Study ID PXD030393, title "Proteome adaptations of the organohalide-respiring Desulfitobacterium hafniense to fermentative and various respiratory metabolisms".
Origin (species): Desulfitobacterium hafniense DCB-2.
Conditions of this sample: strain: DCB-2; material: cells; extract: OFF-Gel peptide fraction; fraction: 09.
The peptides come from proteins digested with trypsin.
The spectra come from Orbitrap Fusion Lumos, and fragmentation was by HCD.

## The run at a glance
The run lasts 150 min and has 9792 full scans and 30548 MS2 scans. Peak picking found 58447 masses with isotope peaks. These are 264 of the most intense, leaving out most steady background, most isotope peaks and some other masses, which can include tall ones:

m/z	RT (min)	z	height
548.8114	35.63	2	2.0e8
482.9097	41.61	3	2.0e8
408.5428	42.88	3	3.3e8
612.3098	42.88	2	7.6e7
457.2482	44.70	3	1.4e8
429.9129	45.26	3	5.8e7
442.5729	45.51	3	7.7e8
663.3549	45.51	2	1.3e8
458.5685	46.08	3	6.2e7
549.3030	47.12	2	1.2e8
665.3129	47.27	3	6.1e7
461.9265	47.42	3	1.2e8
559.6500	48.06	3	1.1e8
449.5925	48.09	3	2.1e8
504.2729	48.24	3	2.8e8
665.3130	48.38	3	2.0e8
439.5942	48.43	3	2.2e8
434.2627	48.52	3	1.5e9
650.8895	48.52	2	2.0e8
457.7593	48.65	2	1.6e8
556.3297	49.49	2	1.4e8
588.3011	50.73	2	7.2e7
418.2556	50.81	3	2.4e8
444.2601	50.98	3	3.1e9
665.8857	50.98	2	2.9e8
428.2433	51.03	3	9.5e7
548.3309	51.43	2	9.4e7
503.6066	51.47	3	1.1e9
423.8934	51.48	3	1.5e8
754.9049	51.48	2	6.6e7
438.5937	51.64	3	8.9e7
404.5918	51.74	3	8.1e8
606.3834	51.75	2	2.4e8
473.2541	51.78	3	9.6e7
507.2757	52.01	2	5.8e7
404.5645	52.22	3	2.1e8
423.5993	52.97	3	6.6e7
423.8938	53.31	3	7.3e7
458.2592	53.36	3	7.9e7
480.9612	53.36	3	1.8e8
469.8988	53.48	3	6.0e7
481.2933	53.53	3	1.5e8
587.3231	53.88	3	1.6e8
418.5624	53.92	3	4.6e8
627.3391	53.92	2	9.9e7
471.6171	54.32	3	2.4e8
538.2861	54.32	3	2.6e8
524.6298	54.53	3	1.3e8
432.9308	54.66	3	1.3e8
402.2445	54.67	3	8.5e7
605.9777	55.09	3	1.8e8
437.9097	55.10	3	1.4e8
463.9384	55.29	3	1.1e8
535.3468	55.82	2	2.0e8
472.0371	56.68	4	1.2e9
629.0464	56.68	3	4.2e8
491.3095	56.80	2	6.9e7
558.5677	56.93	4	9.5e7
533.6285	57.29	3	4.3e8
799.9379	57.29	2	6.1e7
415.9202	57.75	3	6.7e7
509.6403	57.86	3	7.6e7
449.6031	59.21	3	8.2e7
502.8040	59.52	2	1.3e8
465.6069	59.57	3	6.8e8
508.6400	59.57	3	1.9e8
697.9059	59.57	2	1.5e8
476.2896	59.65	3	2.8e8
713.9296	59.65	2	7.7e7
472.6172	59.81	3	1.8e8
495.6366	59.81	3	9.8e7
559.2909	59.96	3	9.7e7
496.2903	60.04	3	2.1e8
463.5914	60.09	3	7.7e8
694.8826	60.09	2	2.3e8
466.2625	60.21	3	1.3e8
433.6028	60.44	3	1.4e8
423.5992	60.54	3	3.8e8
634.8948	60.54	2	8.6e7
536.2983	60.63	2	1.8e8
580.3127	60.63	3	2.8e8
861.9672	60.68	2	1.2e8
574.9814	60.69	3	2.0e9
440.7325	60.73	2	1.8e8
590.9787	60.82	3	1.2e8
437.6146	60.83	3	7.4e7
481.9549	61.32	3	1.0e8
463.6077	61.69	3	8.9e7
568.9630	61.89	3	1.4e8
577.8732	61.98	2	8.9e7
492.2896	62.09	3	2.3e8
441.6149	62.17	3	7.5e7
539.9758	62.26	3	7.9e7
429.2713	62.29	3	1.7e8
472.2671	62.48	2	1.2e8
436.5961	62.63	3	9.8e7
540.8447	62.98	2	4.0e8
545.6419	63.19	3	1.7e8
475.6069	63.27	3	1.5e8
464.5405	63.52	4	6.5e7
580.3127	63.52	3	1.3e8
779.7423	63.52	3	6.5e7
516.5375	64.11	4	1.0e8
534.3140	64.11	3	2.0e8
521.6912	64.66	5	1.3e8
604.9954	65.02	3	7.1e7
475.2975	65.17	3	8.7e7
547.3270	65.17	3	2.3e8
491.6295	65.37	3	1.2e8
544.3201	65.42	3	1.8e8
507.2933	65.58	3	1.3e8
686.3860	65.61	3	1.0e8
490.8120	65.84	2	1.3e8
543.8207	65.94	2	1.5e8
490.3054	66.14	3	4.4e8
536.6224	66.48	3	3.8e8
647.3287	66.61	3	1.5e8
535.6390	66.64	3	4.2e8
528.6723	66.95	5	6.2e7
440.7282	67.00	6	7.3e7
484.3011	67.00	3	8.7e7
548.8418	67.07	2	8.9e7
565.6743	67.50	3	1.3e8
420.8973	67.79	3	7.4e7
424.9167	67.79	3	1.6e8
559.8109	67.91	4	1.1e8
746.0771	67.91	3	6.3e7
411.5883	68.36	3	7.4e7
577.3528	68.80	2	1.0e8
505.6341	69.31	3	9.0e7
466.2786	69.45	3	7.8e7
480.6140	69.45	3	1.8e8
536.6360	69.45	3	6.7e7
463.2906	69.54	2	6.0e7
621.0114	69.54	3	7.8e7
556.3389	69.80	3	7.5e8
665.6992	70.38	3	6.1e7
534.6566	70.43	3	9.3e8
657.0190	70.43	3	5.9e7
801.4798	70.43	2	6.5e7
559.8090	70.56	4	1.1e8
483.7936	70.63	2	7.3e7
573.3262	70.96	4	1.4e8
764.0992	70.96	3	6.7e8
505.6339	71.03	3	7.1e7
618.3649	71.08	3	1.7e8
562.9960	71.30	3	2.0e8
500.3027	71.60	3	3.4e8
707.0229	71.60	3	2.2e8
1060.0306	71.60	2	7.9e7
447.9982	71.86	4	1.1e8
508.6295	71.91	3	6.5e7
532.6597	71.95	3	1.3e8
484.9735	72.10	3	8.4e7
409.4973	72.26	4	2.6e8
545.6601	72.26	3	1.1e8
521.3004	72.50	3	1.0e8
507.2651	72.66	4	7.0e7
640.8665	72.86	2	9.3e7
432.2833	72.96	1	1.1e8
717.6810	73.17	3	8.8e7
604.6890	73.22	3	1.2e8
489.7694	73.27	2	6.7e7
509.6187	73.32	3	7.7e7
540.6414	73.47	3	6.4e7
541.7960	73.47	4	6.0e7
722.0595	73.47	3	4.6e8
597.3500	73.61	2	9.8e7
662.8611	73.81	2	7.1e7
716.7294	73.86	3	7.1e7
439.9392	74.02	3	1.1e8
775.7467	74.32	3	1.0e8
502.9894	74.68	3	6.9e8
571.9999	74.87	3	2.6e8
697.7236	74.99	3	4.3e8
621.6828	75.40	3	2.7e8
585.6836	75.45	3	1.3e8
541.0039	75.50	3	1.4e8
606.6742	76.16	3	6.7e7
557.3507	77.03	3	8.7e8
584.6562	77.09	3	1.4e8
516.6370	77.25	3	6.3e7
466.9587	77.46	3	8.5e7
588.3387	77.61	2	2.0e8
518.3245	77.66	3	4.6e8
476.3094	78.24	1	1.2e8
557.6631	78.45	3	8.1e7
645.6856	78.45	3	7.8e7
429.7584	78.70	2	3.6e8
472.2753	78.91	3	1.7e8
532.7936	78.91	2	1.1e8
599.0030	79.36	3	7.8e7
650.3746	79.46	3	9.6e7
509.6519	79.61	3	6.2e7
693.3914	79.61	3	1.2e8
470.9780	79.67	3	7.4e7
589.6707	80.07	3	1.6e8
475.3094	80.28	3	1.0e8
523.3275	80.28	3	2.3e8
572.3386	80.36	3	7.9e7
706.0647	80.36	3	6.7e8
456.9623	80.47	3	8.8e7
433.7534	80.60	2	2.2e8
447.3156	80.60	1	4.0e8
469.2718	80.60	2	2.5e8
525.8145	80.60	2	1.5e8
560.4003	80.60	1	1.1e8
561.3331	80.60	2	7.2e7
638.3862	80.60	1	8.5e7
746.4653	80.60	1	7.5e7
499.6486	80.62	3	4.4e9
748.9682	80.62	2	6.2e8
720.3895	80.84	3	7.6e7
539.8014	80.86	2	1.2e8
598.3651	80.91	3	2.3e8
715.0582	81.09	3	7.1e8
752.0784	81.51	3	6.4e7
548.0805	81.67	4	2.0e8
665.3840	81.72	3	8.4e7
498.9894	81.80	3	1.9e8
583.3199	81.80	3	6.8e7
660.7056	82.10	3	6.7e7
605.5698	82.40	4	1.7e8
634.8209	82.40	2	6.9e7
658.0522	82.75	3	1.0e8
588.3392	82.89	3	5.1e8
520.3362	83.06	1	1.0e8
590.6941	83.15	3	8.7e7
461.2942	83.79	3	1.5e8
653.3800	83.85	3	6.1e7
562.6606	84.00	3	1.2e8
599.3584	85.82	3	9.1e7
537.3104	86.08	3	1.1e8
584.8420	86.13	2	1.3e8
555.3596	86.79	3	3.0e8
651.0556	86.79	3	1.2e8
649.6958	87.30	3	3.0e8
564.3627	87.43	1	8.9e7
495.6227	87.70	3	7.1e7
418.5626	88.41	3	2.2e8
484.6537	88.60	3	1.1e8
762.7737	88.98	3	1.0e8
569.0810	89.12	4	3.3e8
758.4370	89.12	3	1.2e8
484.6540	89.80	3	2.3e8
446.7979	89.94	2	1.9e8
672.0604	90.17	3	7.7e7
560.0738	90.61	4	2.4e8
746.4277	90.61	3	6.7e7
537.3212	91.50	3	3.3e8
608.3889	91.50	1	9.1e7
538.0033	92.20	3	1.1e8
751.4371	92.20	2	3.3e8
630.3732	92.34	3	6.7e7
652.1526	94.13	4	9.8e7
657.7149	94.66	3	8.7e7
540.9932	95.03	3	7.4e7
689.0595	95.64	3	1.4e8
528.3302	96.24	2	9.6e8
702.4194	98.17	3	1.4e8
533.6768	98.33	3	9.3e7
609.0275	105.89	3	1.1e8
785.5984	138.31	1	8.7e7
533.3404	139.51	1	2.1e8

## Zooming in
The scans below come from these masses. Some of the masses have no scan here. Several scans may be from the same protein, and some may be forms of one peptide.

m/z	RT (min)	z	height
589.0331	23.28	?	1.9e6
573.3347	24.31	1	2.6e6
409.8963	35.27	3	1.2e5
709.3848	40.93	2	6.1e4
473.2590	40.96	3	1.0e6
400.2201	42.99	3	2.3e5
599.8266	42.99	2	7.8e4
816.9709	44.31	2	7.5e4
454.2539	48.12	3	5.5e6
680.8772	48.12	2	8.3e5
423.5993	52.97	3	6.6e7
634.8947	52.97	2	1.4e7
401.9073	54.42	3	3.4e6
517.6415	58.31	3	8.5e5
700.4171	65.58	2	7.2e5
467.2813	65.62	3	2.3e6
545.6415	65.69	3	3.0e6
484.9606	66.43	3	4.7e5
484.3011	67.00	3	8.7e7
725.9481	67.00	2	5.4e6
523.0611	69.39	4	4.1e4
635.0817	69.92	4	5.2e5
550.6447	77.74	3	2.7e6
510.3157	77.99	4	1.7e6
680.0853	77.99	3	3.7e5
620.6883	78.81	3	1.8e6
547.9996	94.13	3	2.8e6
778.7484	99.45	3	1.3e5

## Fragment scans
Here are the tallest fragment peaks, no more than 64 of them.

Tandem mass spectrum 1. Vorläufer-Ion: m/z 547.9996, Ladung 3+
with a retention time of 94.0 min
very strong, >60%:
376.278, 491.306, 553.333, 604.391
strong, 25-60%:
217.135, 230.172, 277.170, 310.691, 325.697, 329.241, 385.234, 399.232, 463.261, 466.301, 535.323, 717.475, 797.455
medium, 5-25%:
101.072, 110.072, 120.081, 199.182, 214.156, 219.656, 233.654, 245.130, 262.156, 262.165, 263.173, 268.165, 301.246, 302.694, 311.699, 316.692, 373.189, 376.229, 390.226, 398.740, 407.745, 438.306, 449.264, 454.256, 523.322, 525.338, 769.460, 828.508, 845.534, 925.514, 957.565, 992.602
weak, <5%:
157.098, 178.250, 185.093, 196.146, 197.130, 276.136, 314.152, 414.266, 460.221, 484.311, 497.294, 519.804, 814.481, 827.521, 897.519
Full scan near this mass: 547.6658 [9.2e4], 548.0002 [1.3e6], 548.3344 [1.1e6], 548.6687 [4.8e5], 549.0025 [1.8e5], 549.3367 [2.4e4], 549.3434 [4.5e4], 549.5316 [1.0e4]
Possible identities:
1. [TMT6plex]-VHSPFQLLDK[TMT6plex]	99%
From: Flavin reductase like domain-containing protein (Dhaf_2545, B8FV63)
Peak assignments: 376.278 (y1), 491.306 (y2), 604.391 (y3), 717.475 (y4), 845.534 (y5), 992.602 (y6), 329.241 (b1), 466.301 (b2), 233.654 (b2 2+), 553.333 (b3), 277.170 (b3 2+), 325.697 (b4 2+), 797.455 (b5), 399.232 (b5 2+), 925.514 (b6), 463.261 (b6 2+), 519.804 (b7 2+), 827.521 (y5-H2O), 828.508 (y5-NH3), 414.266 (y5-H2O 2+), 535.323 (b3-H2O), 268.165 (b3-H2O 2+), 316.692 (b4-H2O 2+), 390.226 (b5-H2O 2+), 454.256 (b6-H2O 2+), 301.246 (a1), 438.306 (a2), 525.338 (a3), 769.460 (a5), 897.519 (a6), 157.098 (int(SP-CO)), 185.093 (int(SP)), 217.135 (int(PF-CO)), 245.130 (int(PF)), 276.136 (int(FQ)), 373.189 (int(PFQ)), 460.221 (int(SPFQ)), 101.072 (immonium Q), 110.072 (immonium H), 120.081 (immonium F), 230.172 (cleaved tag)

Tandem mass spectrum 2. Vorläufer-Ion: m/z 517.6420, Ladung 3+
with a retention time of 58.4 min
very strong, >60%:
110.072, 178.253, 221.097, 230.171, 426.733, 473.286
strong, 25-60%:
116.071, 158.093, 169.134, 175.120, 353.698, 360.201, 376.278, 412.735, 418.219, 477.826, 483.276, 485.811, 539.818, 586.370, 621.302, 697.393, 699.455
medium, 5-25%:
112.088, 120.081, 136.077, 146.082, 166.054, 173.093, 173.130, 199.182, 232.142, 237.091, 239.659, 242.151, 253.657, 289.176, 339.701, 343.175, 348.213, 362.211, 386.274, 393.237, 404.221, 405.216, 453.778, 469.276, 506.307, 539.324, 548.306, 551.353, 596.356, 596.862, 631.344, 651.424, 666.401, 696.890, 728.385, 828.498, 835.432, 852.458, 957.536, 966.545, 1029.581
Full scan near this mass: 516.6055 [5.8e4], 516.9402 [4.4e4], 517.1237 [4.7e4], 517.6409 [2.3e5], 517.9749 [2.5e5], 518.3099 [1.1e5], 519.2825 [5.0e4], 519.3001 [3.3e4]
Possible identities:
1. [TMT6plex]-RHAEEIILQGR	99%
From: Pseudouridine synthase (Dhaf_3411, B8FPJ7)
Peak assignments: 175.120 (y1), 232.142 (y2), 360.201 (y3), 473.286 (y4), 586.370 (y5), 699.455 (y6), 828.498 (y7), 957.536 (y8), 386.274 (b1), 362.211 (b4 2+), 852.458 (b5), 426.733 (b5 2+), 483.276 (b6 2+), 539.818 (b7 2+), 596.356 (b8 2+), 158.093 (y1-NH3), 343.175 (y3-NH3), 506.307 (b2-NH3), 253.657 (b2-NH3 2+), 289.176 (b3-NH3 2+), 353.698 (b4-NH3 2+), 835.432 (b5-NH3), 418.219 (b5-NH3 2+), 242.151 (int(LQ)), 110.072 (immonium H), 112.088 (immonium R-NH3), 230.171 (cleaved tag), 596.862 (b8 2+ iso1)

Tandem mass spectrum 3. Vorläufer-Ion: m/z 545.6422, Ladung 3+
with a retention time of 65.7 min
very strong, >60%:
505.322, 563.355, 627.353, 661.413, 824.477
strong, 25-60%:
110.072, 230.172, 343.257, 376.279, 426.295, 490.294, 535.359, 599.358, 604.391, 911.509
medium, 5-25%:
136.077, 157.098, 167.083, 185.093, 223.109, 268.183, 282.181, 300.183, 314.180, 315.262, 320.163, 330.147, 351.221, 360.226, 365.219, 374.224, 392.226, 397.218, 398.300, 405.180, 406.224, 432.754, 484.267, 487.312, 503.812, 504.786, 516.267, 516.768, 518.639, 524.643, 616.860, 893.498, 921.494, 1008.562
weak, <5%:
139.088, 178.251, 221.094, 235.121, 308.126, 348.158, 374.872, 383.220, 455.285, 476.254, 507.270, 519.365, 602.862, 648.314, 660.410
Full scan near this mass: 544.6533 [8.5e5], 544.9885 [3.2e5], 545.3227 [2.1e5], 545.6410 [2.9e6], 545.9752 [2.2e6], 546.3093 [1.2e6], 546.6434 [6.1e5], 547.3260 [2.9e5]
Possible identities:
1. [TMT6plex]-LM[Oxidation]HPSYGVEK[TMT6plex]	99%
From: Pseudouridine synthase (Dhaf_3411, B8FPJ7)
Peak assignments: 376.279 (y1), 505.322 (y2), 604.391 (y3), 661.413 (y4), 824.477 (y5), 911.509 (y6), 1008.562 (y7), 504.786 (y7 2+), 343.257 (b1), 490.294 (b2), 627.353 (b3), 314.180 (b3 2+), 406.224 (b5 2+), 516.267 (b7 2+), 487.312 (y2-H2O), 893.498 (y6-H2O), 426.295 (b2-CH4SO), 563.355 (b3-CH4SO), 660.410 (b4-CH4SO), 397.218 (b5-H2O 2+), 315.262 (a1), 599.358 (a3), 157.098 (int(GV)), 167.083 (int(PS-H2O)), 185.093 (int(PS)), 221.094 (int(YG)), 235.121 (int(HP)), 308.126 (int(SYG)), 320.163 (int(YGV)), 330.147 (int(PSY-H2O)), 348.158 (int(PSY)), 405.180 (int(PSYG)), 110.072 (immonium H), 136.077 (immonium Y), 230.172 (cleaved tag), 516.768 (b7 2+ iso1)

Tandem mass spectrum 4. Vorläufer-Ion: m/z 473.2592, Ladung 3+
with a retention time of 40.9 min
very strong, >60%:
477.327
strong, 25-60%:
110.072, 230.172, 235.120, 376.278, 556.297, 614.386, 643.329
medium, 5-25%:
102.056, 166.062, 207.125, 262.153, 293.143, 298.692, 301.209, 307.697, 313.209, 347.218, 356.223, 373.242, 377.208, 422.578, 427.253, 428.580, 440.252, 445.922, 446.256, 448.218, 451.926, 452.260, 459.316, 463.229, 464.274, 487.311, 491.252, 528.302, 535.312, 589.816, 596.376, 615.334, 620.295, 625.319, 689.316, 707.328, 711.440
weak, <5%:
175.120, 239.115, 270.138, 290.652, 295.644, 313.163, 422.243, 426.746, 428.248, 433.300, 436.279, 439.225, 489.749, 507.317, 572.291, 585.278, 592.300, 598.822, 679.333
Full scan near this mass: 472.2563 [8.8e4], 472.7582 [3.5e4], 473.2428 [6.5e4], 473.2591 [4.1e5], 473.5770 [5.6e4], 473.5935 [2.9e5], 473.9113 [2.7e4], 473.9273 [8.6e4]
Possible identities:
1. [TMT6plex]-M[Oxidation]NESPHTK[TMT6plex]	99%
From: Uncharacterized protein (Dhaf_0819, B8FWZ6)
Peak assignments: 376.278 (y1), 477.327 (y2), 614.386 (y3), 307.697 (y3 2+), 711.440 (y4), 356.223 (y4 2+), 377.208 (b1), 491.252 (b2), 620.295 (b3), 707.328 (b4), 459.316 (y2-H2O), 596.376 (y3-H2O), 298.692 (y3-H2O 2+), 347.218 (y4-H2O 2+), 427.253 (b2-CH4SO), 556.297 (b3-CH4SO), 643.329 (b4-CH4SO), 689.316 (b4-H2O), 592.300 (a3), 679.333 (a4), 451.926 (prec-CH4SO 3+), 207.125 (int(PH-CO)), 235.120 (int(PH)), 239.115 (int(HT)), 102.056 (immonium E), 110.072 (immonium H), 230.172 (cleaved tag), 452.260 (prec-CH4SO 3+ iso1)

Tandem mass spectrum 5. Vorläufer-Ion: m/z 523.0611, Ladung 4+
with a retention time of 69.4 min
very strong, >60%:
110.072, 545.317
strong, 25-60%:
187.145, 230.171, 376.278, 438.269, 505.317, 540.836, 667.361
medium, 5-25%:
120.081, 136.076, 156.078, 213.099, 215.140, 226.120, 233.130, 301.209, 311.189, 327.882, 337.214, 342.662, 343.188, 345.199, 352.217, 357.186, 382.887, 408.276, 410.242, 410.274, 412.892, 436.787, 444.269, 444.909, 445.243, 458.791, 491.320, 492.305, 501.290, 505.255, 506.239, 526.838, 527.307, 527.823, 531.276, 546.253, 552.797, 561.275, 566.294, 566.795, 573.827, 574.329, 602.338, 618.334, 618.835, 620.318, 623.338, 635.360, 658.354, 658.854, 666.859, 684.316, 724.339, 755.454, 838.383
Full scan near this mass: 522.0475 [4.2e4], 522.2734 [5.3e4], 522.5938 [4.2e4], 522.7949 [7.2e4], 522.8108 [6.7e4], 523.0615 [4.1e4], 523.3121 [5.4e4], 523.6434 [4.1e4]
Possible identities: not identified

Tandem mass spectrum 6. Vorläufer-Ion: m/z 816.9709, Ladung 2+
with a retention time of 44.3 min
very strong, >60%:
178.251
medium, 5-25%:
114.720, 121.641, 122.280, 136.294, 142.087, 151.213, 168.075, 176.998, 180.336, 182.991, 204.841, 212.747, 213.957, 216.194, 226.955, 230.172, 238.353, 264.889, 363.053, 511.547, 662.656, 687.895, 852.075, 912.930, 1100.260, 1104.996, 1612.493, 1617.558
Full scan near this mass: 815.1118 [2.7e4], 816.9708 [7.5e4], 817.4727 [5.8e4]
Possible identities: no confident match

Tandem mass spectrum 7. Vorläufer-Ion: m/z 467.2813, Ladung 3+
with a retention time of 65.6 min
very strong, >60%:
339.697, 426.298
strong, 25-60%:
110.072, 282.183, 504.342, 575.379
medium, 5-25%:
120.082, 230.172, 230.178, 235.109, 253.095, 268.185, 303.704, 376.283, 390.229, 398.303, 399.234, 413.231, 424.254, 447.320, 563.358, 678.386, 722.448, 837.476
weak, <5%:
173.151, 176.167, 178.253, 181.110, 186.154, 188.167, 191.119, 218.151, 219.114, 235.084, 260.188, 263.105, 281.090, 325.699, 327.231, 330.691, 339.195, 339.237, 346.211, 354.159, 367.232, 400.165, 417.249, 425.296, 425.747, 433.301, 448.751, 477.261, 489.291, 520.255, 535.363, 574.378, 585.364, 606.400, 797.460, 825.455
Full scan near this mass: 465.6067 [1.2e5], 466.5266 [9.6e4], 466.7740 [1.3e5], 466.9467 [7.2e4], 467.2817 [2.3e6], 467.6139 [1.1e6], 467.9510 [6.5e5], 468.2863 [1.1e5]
Possible identities:
1. [TMT6plex]-PVHDFAGAK[TMT6plex]	90%
From: 3-chloro-4-hydroxyphenylacetate reductive dehalogenase (cprA, P81594)
Peak assignments: 376.283 (y1), 447.320 (y2), 504.342 (y3), 575.379 (y4), 722.448 (y5), 837.476 (y6), 327.231 (b1), 426.298 (b2), 563.358 (b3), 282.183 (b3 2+), 678.386 (b4), 339.697 (b4 2+), 825.455 (b5), 413.231 (b5 2+), 448.751 (b6 2+), 477.261 (b7 2+), 330.691 (b4-H2O 2+), 398.303 (a2), 535.363 (a3), 797.460 (a5), 191.119 (int(FA-CO)), 219.114 (int(FA)), 235.109 (int(DF-CO)), 253.095 (int(HD)), 263.105 (int(DF)), 400.165 (int(HDF)), 110.072 (immonium H), 120.082 (immonium F), 230.172 (cleaved tag)

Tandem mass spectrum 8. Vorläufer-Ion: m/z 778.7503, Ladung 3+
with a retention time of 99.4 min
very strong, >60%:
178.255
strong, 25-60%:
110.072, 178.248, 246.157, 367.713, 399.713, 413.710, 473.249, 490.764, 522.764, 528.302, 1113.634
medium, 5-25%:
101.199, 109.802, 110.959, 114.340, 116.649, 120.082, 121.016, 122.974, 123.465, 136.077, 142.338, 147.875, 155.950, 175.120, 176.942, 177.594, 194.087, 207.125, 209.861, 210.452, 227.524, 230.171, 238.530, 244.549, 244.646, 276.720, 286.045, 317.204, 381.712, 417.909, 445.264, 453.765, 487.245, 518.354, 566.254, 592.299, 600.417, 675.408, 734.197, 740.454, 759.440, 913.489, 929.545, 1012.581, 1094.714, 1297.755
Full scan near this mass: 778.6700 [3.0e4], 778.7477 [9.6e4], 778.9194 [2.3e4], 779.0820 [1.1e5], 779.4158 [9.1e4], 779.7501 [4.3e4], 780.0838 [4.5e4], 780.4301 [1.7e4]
Possible identities:
1. [TMT6plex]-SQM[Oxidation]PHFAITM[Oxidation]GIGTILEAR	99%
From: Glucosamine-6-phosphate deaminase (Dhaf_1549, B8FP74)
Peak assignments: 175.120 (y1), 246.157 (y2), 244.646 (y4 2+), 759.440 (y7), 929.545 (y9), 317.204 (b1), 445.264 (b2), 592.299 (b3), 413.710 (b5 2+), 487.245 (b6 2+), 522.764 (b7 2+), 1012.581 (y10-CH4SO), 1113.634 (y11-CH4SO), 1297.755 (y13-CH4SO), 528.302 (b3-CH4SO), 110.072 (immonium H), 120.082 (immonium F), 230.171 (cleaved tag)

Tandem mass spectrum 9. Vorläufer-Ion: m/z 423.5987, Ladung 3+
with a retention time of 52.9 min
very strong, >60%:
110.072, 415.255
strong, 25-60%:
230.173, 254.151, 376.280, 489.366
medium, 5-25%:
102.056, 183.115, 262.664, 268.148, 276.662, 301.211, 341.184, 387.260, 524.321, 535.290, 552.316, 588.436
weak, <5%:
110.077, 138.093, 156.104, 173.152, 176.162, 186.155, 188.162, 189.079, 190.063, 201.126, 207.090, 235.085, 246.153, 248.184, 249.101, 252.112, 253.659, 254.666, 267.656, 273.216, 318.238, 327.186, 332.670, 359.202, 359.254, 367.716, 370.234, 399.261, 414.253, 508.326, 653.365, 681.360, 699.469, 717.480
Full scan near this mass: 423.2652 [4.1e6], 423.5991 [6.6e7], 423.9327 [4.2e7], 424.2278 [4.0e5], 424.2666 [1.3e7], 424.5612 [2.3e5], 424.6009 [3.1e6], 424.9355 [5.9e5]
Possible identities:
1. [TMT6plex]-ANHEVIK[TMT6plex]	99%
From: Citryl-CoA lyase (Dhaf_4207, B8FTX2)
Peak assignments: 376.280 (y1), 489.366 (y2), 588.436 (y3), 717.480 (y4), 301.211 (b1), 415.255 (b2), 552.316 (b3), 276.662 (b3 2+), 681.360 (b4), 341.184 (b4 2+), 359.254 (y1-NH3), 699.469 (y4-H2O), 535.290 (b3-NH3), 267.656 (b3-H2O 2+), 268.148 (b3-NH3 2+), 332.670 (b4-NH3 2+), 273.216 (a1), 387.260 (a2), 524.321 (a3), 653.365 (a4), 252.112 (int(NH)), 102.056 (immonium E), 110.072 (immonium H), 230.173 (cleaved tag)

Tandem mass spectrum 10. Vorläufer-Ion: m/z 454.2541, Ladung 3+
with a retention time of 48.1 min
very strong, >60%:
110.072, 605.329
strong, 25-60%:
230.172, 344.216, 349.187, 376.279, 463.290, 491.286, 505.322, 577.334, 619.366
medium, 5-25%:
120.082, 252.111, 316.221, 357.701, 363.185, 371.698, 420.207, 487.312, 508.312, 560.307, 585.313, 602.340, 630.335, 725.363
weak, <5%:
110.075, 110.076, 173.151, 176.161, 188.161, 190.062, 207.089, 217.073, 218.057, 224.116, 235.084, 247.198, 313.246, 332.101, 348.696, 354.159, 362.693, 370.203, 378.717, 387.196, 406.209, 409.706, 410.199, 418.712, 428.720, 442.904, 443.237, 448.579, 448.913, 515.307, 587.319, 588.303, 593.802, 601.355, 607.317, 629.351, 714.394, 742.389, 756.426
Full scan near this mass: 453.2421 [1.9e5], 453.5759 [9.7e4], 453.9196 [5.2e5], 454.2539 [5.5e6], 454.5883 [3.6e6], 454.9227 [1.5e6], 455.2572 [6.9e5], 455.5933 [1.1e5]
Possible identities:
1. [TMT6plex]-NFNHNEK[TMT6plex]	99%
From: Uncharacterized protein (Dhaf_0385, B8G1S9)
Peak assignments: 376.279 (y1), 505.322 (y2), 619.366 (y3), 756.426 (y4), 378.717 (y4 2+), 344.216 (b1), 491.286 (b2), 605.329 (b3), 742.389 (b4), 371.698 (b4 2+), 428.720 (b5 2+), 487.312 (y2-H2O), 601.355 (y3-H2O), 602.340 (y3-NH3), 370.203 (y4-NH3 2+), 587.319 (b3-H2O), 588.303 (b3-NH3), 725.363 (b4-NH3), 362.693 (b4-H2O 2+), 363.185 (b4-NH3 2+), 420.207 (b5-NH3 2+), 316.221 (a1), 463.290 (a2), 577.334 (a3), 714.394 (a4), 448.579 (prec-NH3 3+), 224.116 (int(NH-CO)), 252.111 (int(NH)), 110.072 (immonium H), 120.082 (immonium F), 230.172 (cleaved tag), 448.913 (prec-NH3 3+ iso1)

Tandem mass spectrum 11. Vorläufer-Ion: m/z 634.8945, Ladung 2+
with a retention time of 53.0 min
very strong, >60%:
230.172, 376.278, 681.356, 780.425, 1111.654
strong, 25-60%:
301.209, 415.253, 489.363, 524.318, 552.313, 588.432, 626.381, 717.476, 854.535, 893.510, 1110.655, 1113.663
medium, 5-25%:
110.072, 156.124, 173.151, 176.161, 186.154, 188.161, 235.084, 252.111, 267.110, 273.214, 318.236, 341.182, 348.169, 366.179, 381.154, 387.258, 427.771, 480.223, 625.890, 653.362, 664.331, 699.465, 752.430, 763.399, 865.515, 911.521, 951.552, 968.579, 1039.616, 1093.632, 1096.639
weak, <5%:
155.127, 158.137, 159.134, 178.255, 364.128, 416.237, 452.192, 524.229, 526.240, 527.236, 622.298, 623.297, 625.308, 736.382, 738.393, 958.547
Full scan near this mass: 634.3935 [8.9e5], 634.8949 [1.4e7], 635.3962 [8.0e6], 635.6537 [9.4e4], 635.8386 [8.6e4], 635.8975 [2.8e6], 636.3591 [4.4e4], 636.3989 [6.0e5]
The same neutral mass as scan 9, in a different charge state and at about the same time. The peaks in common include scan 9's b2, b3, b4, b4 2+, y1, y2, y3 and y4.
Possible identities:
1. [TMT6plex]-ANHEVIK[TMT6plex]	99%
From: Citryl-CoA lyase (Dhaf_4207, B8FTX2)
Peak assignments: 376.278 (y1), 489.363 (y2), 588.432 (y3), 717.476 (y4), 854.535 (y5), 427.771 (y5 2+), 968.579 (y6), 301.209 (b1), 415.253 (b2), 552.313 (b3), 681.356 (b4), 341.182 (b4 2+), 780.425 (b5), 893.510 (b6), 699.465 (y4-H2O), 951.552 (y6-NH3), 664.331 (b4-NH3), 763.399 (b5-NH3), 273.214 (a1), 387.258 (a2), 524.318 (a3), 653.362 (a4), 752.430 (a5), 865.515 (a6), 625.890 (prec-H2O 2+), 626.381 (prec-NH3 2+), 252.111 (int(NH)), 267.110 (int(HE)), 348.169 (int(HEV-H2O)), 366.179 (int(HEV)), 381.154 (int(NHE)), 480.223 (int(NHEV)), 110.072 (immonium H), 230.172 (cleaved tag)

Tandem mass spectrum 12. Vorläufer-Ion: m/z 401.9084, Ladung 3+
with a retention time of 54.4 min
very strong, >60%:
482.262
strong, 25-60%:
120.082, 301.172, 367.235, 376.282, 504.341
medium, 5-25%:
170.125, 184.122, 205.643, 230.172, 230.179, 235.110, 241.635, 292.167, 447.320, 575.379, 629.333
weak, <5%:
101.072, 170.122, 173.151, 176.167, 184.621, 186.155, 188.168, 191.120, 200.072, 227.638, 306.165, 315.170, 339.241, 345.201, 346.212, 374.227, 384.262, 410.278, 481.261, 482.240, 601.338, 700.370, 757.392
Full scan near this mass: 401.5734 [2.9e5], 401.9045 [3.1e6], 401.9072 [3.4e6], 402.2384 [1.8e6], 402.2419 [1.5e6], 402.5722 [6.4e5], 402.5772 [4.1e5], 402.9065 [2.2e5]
Compared with scan 7, this peptide measures about 196.12 Da lighter. Shared peaks include scan 7's y1, y2, y3 and y4. Moved by the same mass, divided by the ion's charge: that scan's b3 to 367.235 (b1 here), b3 2+ to 184.122 (b1 2+ here), b4 to 482.262 (b2 here), b4 2+ to 241.635 (b2 2+ here), b5 to 629.333 (b3 here).
Possible identities:
1. [TMT6plex]-HDFAGAK[TMT6plex]	90%
From: 3-chloro-4-hydroxyphenylacetate reductive dehalogenase (cprA, P81594)
Peak assignments: 376.282 (y1), 447.320 (y2), 504.341 (y3), 575.379 (y4), 367.235 (b1), 184.122 (b1 2+), 482.262 (b2), 241.635 (b2 2+), 629.333 (b3), 315.170 (b3 2+), 700.370 (b4), 757.392 (b5), 306.165 (b3-H2O 2+), 339.241 (a1), 601.338 (a3), 120.082 (immonium F), 230.172 (cleaved tag)

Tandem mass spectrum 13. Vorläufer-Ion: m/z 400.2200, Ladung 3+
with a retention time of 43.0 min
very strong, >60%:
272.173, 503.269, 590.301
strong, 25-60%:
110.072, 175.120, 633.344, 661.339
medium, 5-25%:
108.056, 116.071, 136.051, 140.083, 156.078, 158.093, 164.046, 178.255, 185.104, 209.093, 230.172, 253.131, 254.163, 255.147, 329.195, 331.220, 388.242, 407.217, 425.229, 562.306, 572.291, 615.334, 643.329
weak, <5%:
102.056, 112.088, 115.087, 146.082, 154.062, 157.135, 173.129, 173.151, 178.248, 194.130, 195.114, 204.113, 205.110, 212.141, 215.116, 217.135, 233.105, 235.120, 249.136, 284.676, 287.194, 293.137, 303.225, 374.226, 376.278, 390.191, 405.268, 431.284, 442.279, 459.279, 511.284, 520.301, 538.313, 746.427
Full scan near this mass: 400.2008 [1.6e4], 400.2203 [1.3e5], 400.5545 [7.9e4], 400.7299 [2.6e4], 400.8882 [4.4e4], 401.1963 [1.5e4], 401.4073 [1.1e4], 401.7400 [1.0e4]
Possible identities:
1. [TMT6plex]-TGDSAIH[Oxidation]PR	90%
From: 3-chloro-4-hydroxyphenylacetate reductive dehalogenase (cprA, P81594)
Peak assignments: 175.120 (y1), 272.173 (y2), 425.229 (y3), 538.313 (y4), 331.220 (b1), 388.242 (b2), 503.269 (b3), 590.301 (b4), 661.339 (b5), 158.093 (y1-NH3), 254.163 (y2-H2O), 255.147 (y2-NH3), 407.217 (y3-H2O), 520.301 (y4-H2O), 572.291 (b4-H2O), 643.329 (b5-H2O), 303.225 (a1), 562.306 (a4), 633.344 (a5), 110.072 (immonium H), 112.088 (immonium R-NH3), 230.172 (cleaved tag)

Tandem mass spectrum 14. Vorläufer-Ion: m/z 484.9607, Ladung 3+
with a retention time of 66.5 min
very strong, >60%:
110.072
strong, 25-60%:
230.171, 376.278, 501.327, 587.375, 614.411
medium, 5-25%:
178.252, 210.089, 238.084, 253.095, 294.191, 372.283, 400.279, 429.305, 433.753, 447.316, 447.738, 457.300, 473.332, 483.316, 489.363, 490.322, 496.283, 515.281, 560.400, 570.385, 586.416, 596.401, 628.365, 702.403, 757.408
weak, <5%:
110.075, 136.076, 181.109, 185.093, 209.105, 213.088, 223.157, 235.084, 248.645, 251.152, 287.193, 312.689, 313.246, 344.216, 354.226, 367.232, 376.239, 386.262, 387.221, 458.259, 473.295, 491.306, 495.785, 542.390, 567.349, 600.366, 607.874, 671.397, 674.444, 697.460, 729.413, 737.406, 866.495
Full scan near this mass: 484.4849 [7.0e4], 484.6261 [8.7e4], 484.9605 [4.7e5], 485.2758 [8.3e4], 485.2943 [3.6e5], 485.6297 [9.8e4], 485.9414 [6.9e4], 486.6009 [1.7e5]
Possible identities:
1. [TMT6plex]-GLTLHDPNK[TMT6plex]	99%
From: 4Fe-4S ferredoxin iron-sulfur binding domain protein (Dhaf_1227, B8G169)
Peak assignments: 376.278 (y1), 490.322 (y2), 587.375 (y3), 294.191 (y3 2+), 702.403 (y4), 287.193 (b1), 400.279 (b2), 501.327 (b3), 614.411 (b4), 376.239 (b5 2+), 866.495 (b6), 433.753 (b6 2+), 473.295 (y2-NH3), 483.316 (b3-H2O), 596.401 (b4-H2O), 367.232 (b5-H2O 2+), 372.283 (a2), 473.332 (a3), 586.416 (a4), 185.093 (int(DP-CO)), 213.088 (int(DP)), 223.157 (int(LH-CO)), 251.152 (int(LH)), 253.095 (int(HD)), 110.072 (immonium H), 230.171 (cleaved tag)

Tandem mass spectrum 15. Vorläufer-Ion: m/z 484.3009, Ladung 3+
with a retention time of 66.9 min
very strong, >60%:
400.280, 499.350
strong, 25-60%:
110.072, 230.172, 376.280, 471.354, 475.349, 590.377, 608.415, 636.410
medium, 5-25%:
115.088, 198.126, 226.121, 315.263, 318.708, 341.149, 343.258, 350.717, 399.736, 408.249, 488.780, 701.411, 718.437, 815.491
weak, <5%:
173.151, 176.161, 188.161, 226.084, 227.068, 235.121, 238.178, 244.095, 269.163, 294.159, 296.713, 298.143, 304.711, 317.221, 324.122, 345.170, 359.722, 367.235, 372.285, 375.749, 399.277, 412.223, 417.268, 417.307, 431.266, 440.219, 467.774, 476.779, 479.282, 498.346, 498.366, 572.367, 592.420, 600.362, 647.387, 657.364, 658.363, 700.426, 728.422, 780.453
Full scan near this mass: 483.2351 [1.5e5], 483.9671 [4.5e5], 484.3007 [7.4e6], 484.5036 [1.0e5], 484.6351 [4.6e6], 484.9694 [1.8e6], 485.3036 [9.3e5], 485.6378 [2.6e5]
Possible identities:
1. [TMT6plex]-LGVHPQDVK[TMT6plex]	99%
From: ABC transporter related (Dhaf_1945, B8FR70)
Peak assignments: 376.280 (y1), 475.349 (y2), 238.178 (y2 2+), 590.377 (y3), 718.437 (y4), 359.722 (y4 2+), 815.491 (y5), 408.249 (y5 2+), 476.779 (y6 2+), 343.258 (b1), 400.280 (b2), 499.350 (b3), 636.410 (b4), 318.708 (b4 2+), 367.235 (b5 2+), 431.266 (b6 2+), 488.780 (b7 2+), 572.367 (y3-H2O), 700.426 (y4-H2O), 701.411 (y4-NH3), 350.717 (y4-H2O 2+), 399.736 (y5-NH3 2+), 467.774 (y6-H2O 2+), 315.263 (a1), 372.285 (a2), 471.354 (a3), 608.415 (a4), 198.126 (int(PQ-CO)), 226.121 (int(PQ)), 235.121 (int(HP)), 244.095 (int(QD)), 294.159 (int(GVH)), 341.149 (int(PQD)), 440.219 (int(PQDV)), 110.072 (immonium H), 230.172 (cleaved tag)

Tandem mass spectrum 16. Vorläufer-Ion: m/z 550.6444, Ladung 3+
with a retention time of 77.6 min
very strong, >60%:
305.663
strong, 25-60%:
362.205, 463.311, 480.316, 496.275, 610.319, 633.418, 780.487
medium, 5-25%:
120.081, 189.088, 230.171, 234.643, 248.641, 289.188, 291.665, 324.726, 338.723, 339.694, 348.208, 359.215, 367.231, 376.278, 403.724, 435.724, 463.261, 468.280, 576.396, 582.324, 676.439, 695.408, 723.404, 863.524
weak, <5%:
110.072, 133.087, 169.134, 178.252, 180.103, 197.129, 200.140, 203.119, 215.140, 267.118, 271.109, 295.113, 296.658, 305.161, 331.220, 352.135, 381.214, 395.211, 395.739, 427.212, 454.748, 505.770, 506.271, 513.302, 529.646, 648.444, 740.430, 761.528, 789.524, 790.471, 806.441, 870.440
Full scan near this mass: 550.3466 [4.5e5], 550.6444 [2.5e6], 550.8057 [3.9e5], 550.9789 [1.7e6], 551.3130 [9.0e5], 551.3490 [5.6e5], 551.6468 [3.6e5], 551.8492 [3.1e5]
Possible identities:
1. [TMT6plex]-EHNLM[Oxidation]FGLSK[TMT6plex]	99%
From: DUF4264 domain-containing protein (Dhaf_2979, B8FYS9)
Peak assignments: 376.278 (y1), 463.311 (y2), 576.396 (y3), 633.418 (y4), 780.487 (y5), 359.215 (b1), 496.275 (b2), 248.641 (b2 2+), 610.319 (b3), 305.663 (b3 2+), 723.404 (b4), 362.205 (b4 2+), 870.440 (b5), 435.724 (b5 2+), 863.524 (y6-CH4SO), 296.658 (b3-H2O 2+), 806.441 (b5-CH4SO), 427.212 (b5-NH3 2+), 331.220 (a1), 468.280 (a2), 582.324 (a3), 695.408 (a4), 267.118 (int(M[Oxidation]F-CO)), 295.113 (int(M[Oxidation]F)), 352.135 (int(M[Oxidation]FG)), 110.072 (immonium H), 120.081 (immonium F), 230.171 (cleaved tag)

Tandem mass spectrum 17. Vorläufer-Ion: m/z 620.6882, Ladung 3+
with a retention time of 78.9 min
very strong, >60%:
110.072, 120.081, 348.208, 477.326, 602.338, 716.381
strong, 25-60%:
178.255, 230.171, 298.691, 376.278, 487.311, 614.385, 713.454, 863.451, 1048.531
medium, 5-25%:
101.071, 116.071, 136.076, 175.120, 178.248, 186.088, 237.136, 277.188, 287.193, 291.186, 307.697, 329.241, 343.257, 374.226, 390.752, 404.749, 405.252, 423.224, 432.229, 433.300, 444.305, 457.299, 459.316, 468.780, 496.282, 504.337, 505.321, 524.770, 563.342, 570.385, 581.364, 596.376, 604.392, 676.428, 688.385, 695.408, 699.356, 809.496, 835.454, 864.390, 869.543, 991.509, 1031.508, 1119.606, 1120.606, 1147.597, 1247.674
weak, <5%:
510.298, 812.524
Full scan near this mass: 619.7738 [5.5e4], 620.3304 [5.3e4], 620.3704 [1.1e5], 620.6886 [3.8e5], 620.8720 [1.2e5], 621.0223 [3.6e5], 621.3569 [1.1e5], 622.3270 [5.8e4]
Possible identities:
1. [TMT6plex]-GSLDNFQGVVHTK[TMT6plex]	99%
From: Uncharacterized protein (Dhaf_0819, B8FWZ6)
Peak assignments: 376.278 (y1), 477.326 (y2), 614.385 (y3), 307.697 (y3 2+), 713.454 (y4), 812.524 (y5), 869.543 (y6), 496.282 (y11 3+), 287.193 (b1), 374.226 (b2), 487.311 (b3), 602.338 (b4), 716.381 (b5), 863.451 (b6), 991.509 (b7), 1048.531 (b8), 1147.597 (b9), 596.376 (y3-H2O), 298.691 (y3-H2O 2+), 699.356 (b5-NH3), 1031.508 (b8-NH3), 459.316 (a3), 688.385 (a5), 835.454 (a6), 1119.606 (a9), 186.088 (int(QG)), 237.136 (int(VH)), 432.229 (int(FQGV)), 101.071 (immonium Q), 110.072 (immonium H), 120.081 (immonium F), 230.171 (cleaved tag), 1120.606 (a9 iso1)

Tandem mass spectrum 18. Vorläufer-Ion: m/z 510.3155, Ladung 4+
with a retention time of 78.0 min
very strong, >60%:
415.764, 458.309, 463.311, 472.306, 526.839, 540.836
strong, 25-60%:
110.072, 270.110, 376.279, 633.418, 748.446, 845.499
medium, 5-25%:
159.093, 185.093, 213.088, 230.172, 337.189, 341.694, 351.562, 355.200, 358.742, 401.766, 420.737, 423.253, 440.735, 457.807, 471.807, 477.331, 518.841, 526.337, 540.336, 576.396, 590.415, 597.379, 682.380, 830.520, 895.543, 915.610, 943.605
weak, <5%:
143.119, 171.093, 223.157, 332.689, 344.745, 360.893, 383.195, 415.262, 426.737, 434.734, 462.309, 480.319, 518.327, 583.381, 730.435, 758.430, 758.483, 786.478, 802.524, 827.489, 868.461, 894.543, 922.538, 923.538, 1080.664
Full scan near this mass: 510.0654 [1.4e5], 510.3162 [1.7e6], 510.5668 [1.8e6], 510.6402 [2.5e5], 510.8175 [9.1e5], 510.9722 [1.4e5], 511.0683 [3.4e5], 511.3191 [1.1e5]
Possible identities:
1. [TMT6plex]-K[TMT6plex]ENIHIPDGLSK[TMT6plex]	99%
From: Glucosamine-6-phosphate deaminase (Dhaf_1549, B8FP74)
Peak assignments: 376.279 (y1), 463.311 (y2), 576.396 (y3), 633.418 (y4), 748.446 (y5), 845.499 (y6), 423.253 (y6 2+), 358.742 (b2 2+), 830.520 (b3), 415.764 (b3 2+), 943.605 (b4), 472.306 (b4 2+), 1080.664 (b5), 540.836 (b5 2+), 360.893 (b5 3+), 597.379 (b6 2+), 223.157 (y2-H2O 2+), 730.435 (y5-H2O), 827.489 (y6-H2O), 802.524 (a3), 915.610 (a4), 185.093 (int(PD-CO)), 213.088 (int(PD)), 270.110 (int(PDG)), 383.195 (int(IPDG)), 110.072 (immonium H), 230.172 (cleaved tag)

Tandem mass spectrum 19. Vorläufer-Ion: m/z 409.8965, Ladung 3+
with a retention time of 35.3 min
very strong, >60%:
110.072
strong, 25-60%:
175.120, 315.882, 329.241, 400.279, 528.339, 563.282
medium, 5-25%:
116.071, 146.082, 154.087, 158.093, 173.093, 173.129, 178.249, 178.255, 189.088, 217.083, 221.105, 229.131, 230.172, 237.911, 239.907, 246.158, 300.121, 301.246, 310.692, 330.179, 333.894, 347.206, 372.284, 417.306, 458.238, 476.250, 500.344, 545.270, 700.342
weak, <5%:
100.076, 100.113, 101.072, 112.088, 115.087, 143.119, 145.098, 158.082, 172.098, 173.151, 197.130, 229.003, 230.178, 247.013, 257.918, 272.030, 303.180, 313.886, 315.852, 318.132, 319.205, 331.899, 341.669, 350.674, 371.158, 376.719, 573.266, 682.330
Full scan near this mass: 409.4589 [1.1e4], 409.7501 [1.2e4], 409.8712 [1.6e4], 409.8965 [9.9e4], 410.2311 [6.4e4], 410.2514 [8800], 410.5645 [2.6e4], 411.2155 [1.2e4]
Possible identities:
1. [TMT6plex]-VAQHSETAR	99%
From: ABC transporter related (Dhaf_0345, B8G1N9)
Peak assignments: 175.120 (y1), 246.158 (y2), 347.206 (y3), 476.250 (y4), 563.282 (y5), 700.342 (y6), 350.674 (y6 2+), 329.241 (b1), 400.279 (b2), 528.339 (b3), 376.719 (b5 2+), 158.093 (y1-NH3), 229.131 (y2-NH3), 330.179 (y3-NH3), 458.238 (y4-H2O), 545.270 (y5-H2O), 682.330 (y6-H2O), 341.669 (y6-H2O 2+), 301.246 (a1), 372.284 (a2), 500.344 (a3), 145.098 (int(TA-CO)), 173.093 (int(TA)), 189.088 (int(SE-CO)), 217.083 (int(SE)), 300.121 (int(SET-H2O)), 318.132 (int(SET)), 101.072 (immonium Q), 110.072 (immonium H), 112.088 (immonium R-NH3), 230.172 (cleaved tag)

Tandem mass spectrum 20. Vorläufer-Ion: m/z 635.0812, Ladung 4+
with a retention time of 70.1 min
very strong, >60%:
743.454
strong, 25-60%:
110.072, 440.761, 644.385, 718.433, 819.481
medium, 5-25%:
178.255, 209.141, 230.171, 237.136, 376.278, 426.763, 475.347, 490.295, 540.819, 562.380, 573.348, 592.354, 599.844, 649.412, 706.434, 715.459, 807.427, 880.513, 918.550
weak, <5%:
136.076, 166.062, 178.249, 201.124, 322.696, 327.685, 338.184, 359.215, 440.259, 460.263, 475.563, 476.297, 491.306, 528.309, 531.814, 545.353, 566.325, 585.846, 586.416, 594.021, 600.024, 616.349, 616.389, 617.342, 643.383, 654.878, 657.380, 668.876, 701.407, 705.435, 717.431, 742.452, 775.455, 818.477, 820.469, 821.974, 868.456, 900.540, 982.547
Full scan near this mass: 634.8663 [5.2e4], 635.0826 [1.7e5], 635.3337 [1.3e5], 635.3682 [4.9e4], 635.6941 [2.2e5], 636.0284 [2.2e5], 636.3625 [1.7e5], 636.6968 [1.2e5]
Possible identities:
1. [TMT6plex]-AM[Oxidation]PHTGNSYHTLGGYITDK[TMT6plex]	90%
From: Uncharacterized protein (Dhaf_0819, B8FWZ6)
Peak assignments: 376.278 (y1), 491.306 (y2), 592.354 (y3), 705.435 (y4), 982.547 (y7), 110.072 (immonium H), 136.076 (immonium Y), 230.171 (cleaved tag)

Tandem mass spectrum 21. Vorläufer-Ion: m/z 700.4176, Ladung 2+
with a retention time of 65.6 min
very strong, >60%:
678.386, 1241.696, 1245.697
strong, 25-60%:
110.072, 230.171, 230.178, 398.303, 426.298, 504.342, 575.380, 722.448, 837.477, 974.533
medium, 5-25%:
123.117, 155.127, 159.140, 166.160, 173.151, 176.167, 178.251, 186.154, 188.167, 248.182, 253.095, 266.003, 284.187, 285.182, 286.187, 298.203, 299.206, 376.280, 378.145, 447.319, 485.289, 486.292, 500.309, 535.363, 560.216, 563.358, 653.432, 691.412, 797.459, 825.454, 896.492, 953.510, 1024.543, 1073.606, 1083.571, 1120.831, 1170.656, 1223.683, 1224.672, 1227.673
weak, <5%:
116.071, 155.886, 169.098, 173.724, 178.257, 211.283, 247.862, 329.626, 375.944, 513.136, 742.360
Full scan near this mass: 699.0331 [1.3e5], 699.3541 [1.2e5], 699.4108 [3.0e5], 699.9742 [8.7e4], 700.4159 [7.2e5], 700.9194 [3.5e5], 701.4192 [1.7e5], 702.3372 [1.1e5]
The same neutral mass as scan 7, at another charge and at about the same time. Recurring here: scan 7's b4, b5, y1, y2, y3, y4, y5 and y6.
Possible identities:
1. [TMT6plex]-PVHDFAGAK[TMT6plex]	90%
From: 3-chloro-4-hydroxyphenylacetate reductive dehalogenase (cprA, P81594)
Peak assignments: 376.280 (y1), 447.319 (y2), 504.342 (y3), 575.380 (y4), 722.448 (y5), 837.477 (y6), 974.533 (y7), 1073.606 (y8), 426.298 (b2), 563.358 (b3), 678.386 (b4), 825.454 (b5), 896.492 (b6), 953.510 (b7), 1024.543 (b8), 398.303 (a2), 535.363 (a3), 797.459 (a5), 691.412 (prec-H2O 2+), 253.095 (int(HD)), 110.072 (immonium H), 230.171 (cleaved tag)

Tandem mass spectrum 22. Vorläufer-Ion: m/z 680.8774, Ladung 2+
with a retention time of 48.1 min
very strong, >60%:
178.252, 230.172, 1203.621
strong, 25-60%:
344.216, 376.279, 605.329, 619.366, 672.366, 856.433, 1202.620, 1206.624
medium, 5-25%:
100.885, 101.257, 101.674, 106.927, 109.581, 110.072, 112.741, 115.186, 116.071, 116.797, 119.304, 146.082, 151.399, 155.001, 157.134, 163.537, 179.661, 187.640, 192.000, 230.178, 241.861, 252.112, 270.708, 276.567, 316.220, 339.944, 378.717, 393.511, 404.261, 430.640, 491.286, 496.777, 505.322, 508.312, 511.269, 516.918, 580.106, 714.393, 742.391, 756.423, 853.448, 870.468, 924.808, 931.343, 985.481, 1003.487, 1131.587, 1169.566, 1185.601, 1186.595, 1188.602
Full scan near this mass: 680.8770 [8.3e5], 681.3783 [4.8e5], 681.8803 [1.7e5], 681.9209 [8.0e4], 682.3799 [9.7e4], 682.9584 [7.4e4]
The same neutral mass as scan 10, in a different charge state and at about the same time. Recurring here: scan 10's b2, b3, b4, y1, y2, y3, y4 and y4 2+.
Possible identities:
1. [TMT6plex]-NFNHNEK[TMT6plex]	99%
From: Uncharacterized protein (Dhaf_0385, B8G1S9)
Peak assignments: 376.279 (y1), 505.322 (y2), 619.366 (y3), 756.423 (y4), 378.717 (y4 2+), 870.468 (y5), 344.216 (b1), 491.286 (b2), 605.329 (b3), 742.391 (b4), 856.433 (b5), 985.481 (b6), 853.448 (y5-NH3), 316.220 (a1), 714.393 (a4), 672.366 (prec-NH3 2+), 110.072 (immonium H), 230.172 (cleaved tag)

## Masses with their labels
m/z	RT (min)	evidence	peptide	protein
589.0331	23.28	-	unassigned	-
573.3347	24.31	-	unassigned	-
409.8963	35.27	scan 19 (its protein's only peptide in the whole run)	[TMT6plex]-VAQHSETAR	ABC transporter related (B8G1N9) (rests on one peptide)
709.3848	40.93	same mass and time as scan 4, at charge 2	[TMT6plex]-M[Oxidation]NESPHTK[TMT6plex]	Uncharacterized protein (B8FWZ6)
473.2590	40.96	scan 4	[TMT6plex]-M[Oxidation]NESPHTK[TMT6plex]	Uncharacterized protein (B8FWZ6)
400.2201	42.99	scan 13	[TMT6plex]-TGDSAIH[Oxidation]PR	cprA
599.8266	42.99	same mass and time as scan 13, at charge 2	[TMT6plex]-TGDSAIH[Oxidation]PR	cprA
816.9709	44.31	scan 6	unassigned	-
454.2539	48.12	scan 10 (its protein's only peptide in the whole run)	[TMT6plex]-NFNHNEK[TMT6plex]	Uncharacterized protein (B8G1S9) (rests on one peptide)
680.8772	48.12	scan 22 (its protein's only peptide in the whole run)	[TMT6plex]-NFNHNEK[TMT6plex]	Uncharacterized protein (B8G1S9) (rests on one peptide)
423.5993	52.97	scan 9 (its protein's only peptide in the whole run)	[TMT6plex]-ANHEVIK[TMT6plex]	Citryl-CoA lyase (B8FTX2) (rests on one peptide)
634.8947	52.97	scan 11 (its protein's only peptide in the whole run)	[TMT6plex]-ANHEVIK[TMT6plex]	Citryl-CoA lyase (B8FTX2) (rests on one peptide)
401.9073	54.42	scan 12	[TMT6plex]-HDFAGAK[TMT6plex]	cprA
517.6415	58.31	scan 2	[TMT6plex]-RHAEEIILQGR	Pseudouridine synthase (B8FPJ7)
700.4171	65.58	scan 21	[TMT6plex]-PVHDFAGAK[TMT6plex]	cprA
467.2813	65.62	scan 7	[TMT6plex]-PVHDFAGAK[TMT6plex]	cprA
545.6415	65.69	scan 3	[TMT6plex]-LM[Oxidation]HPSYGVEK[TMT6plex]	Pseudouridine synthase (B8FPJ7)
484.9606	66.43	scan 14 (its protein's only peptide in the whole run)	[TMT6plex]-GLTLHDPNK[TMT6plex]	4Fe-4S ferredoxin iron-sulfur binding domain protein (B8G169) (rests on one peptide)
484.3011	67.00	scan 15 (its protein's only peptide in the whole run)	[TMT6plex]-LGVHPQDVK[TMT6plex]	ABC transporter related (B8FR70) (rests on one peptide)
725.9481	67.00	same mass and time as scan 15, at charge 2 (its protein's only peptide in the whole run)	[TMT6plex]-LGVHPQDVK[TMT6plex]	ABC transporter related (B8FR70) (rests on one peptide)
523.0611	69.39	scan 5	unassigned	-
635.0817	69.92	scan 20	[TMT6plex]-AM[Oxidation]PHTGNSYHTLGGYITDK[TMT6plex]	Uncharacterized protein (B8FWZ6)
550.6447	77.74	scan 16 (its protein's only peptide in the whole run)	[TMT6plex]-EHNLM[Oxidation]FGLSK[TMT6plex]	DUF4264 domain-containing protein (B8FYS9) (rests on one peptide)
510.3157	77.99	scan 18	[TMT6plex]-K[TMT6plex]ENIHIPDGLSK[TMT6plex]	Glucosamine-6-phosphate deaminase (B8FP74)
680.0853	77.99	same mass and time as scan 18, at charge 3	[TMT6plex]-K[TMT6plex]ENIHIPDGLSK[TMT6plex]	Glucosamine-6-phosphate deaminase (B8FP74)
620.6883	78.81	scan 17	[TMT6plex]-GSLDNFQGVVHTK[TMT6plex]	Uncharacterized protein (B8FWZ6)
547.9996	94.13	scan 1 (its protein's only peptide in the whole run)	[TMT6plex]-VHSPFQLLDK[TMT6plex]	Flavin reductase like domain-containing protein (B8FV63) (rests on one peptide)
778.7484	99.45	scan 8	[TMT6plex]-SQM[Oxidation]PHFAITM[Oxidation]GIGTILEAR	Glucosamine-6-phosphate deaminase (B8FP74)

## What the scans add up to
- Scans 2 and 3: 2 peptides of Pseudouridine synthase (Dhaf_3411, B8FPJ7). These scans cover residues 29-39 and 135-144 of its 255 residues.
- Scans 4, 17 and 20: 3 peptides of Uncharacterized protein (Dhaf_0819, B8FWZ6). These scans cover residues 242-249, 255-267 and 378-396 of its 441 residues.
- Scans 7, 12, 13 and 21: 3 peptides of 3-chloro-4-hydroxyphenylacetate reductive dehalogenase (cprA, P81594). These scans cover residues 61-69 and 292-300 of its 445 residues.
- Scans 8 and 18: 2 peptides of Glucosamine-6-phosphate deaminase (Dhaf_1549, B8FP74). These scans cover residues 102-113 and 184-202 of its 271 residues.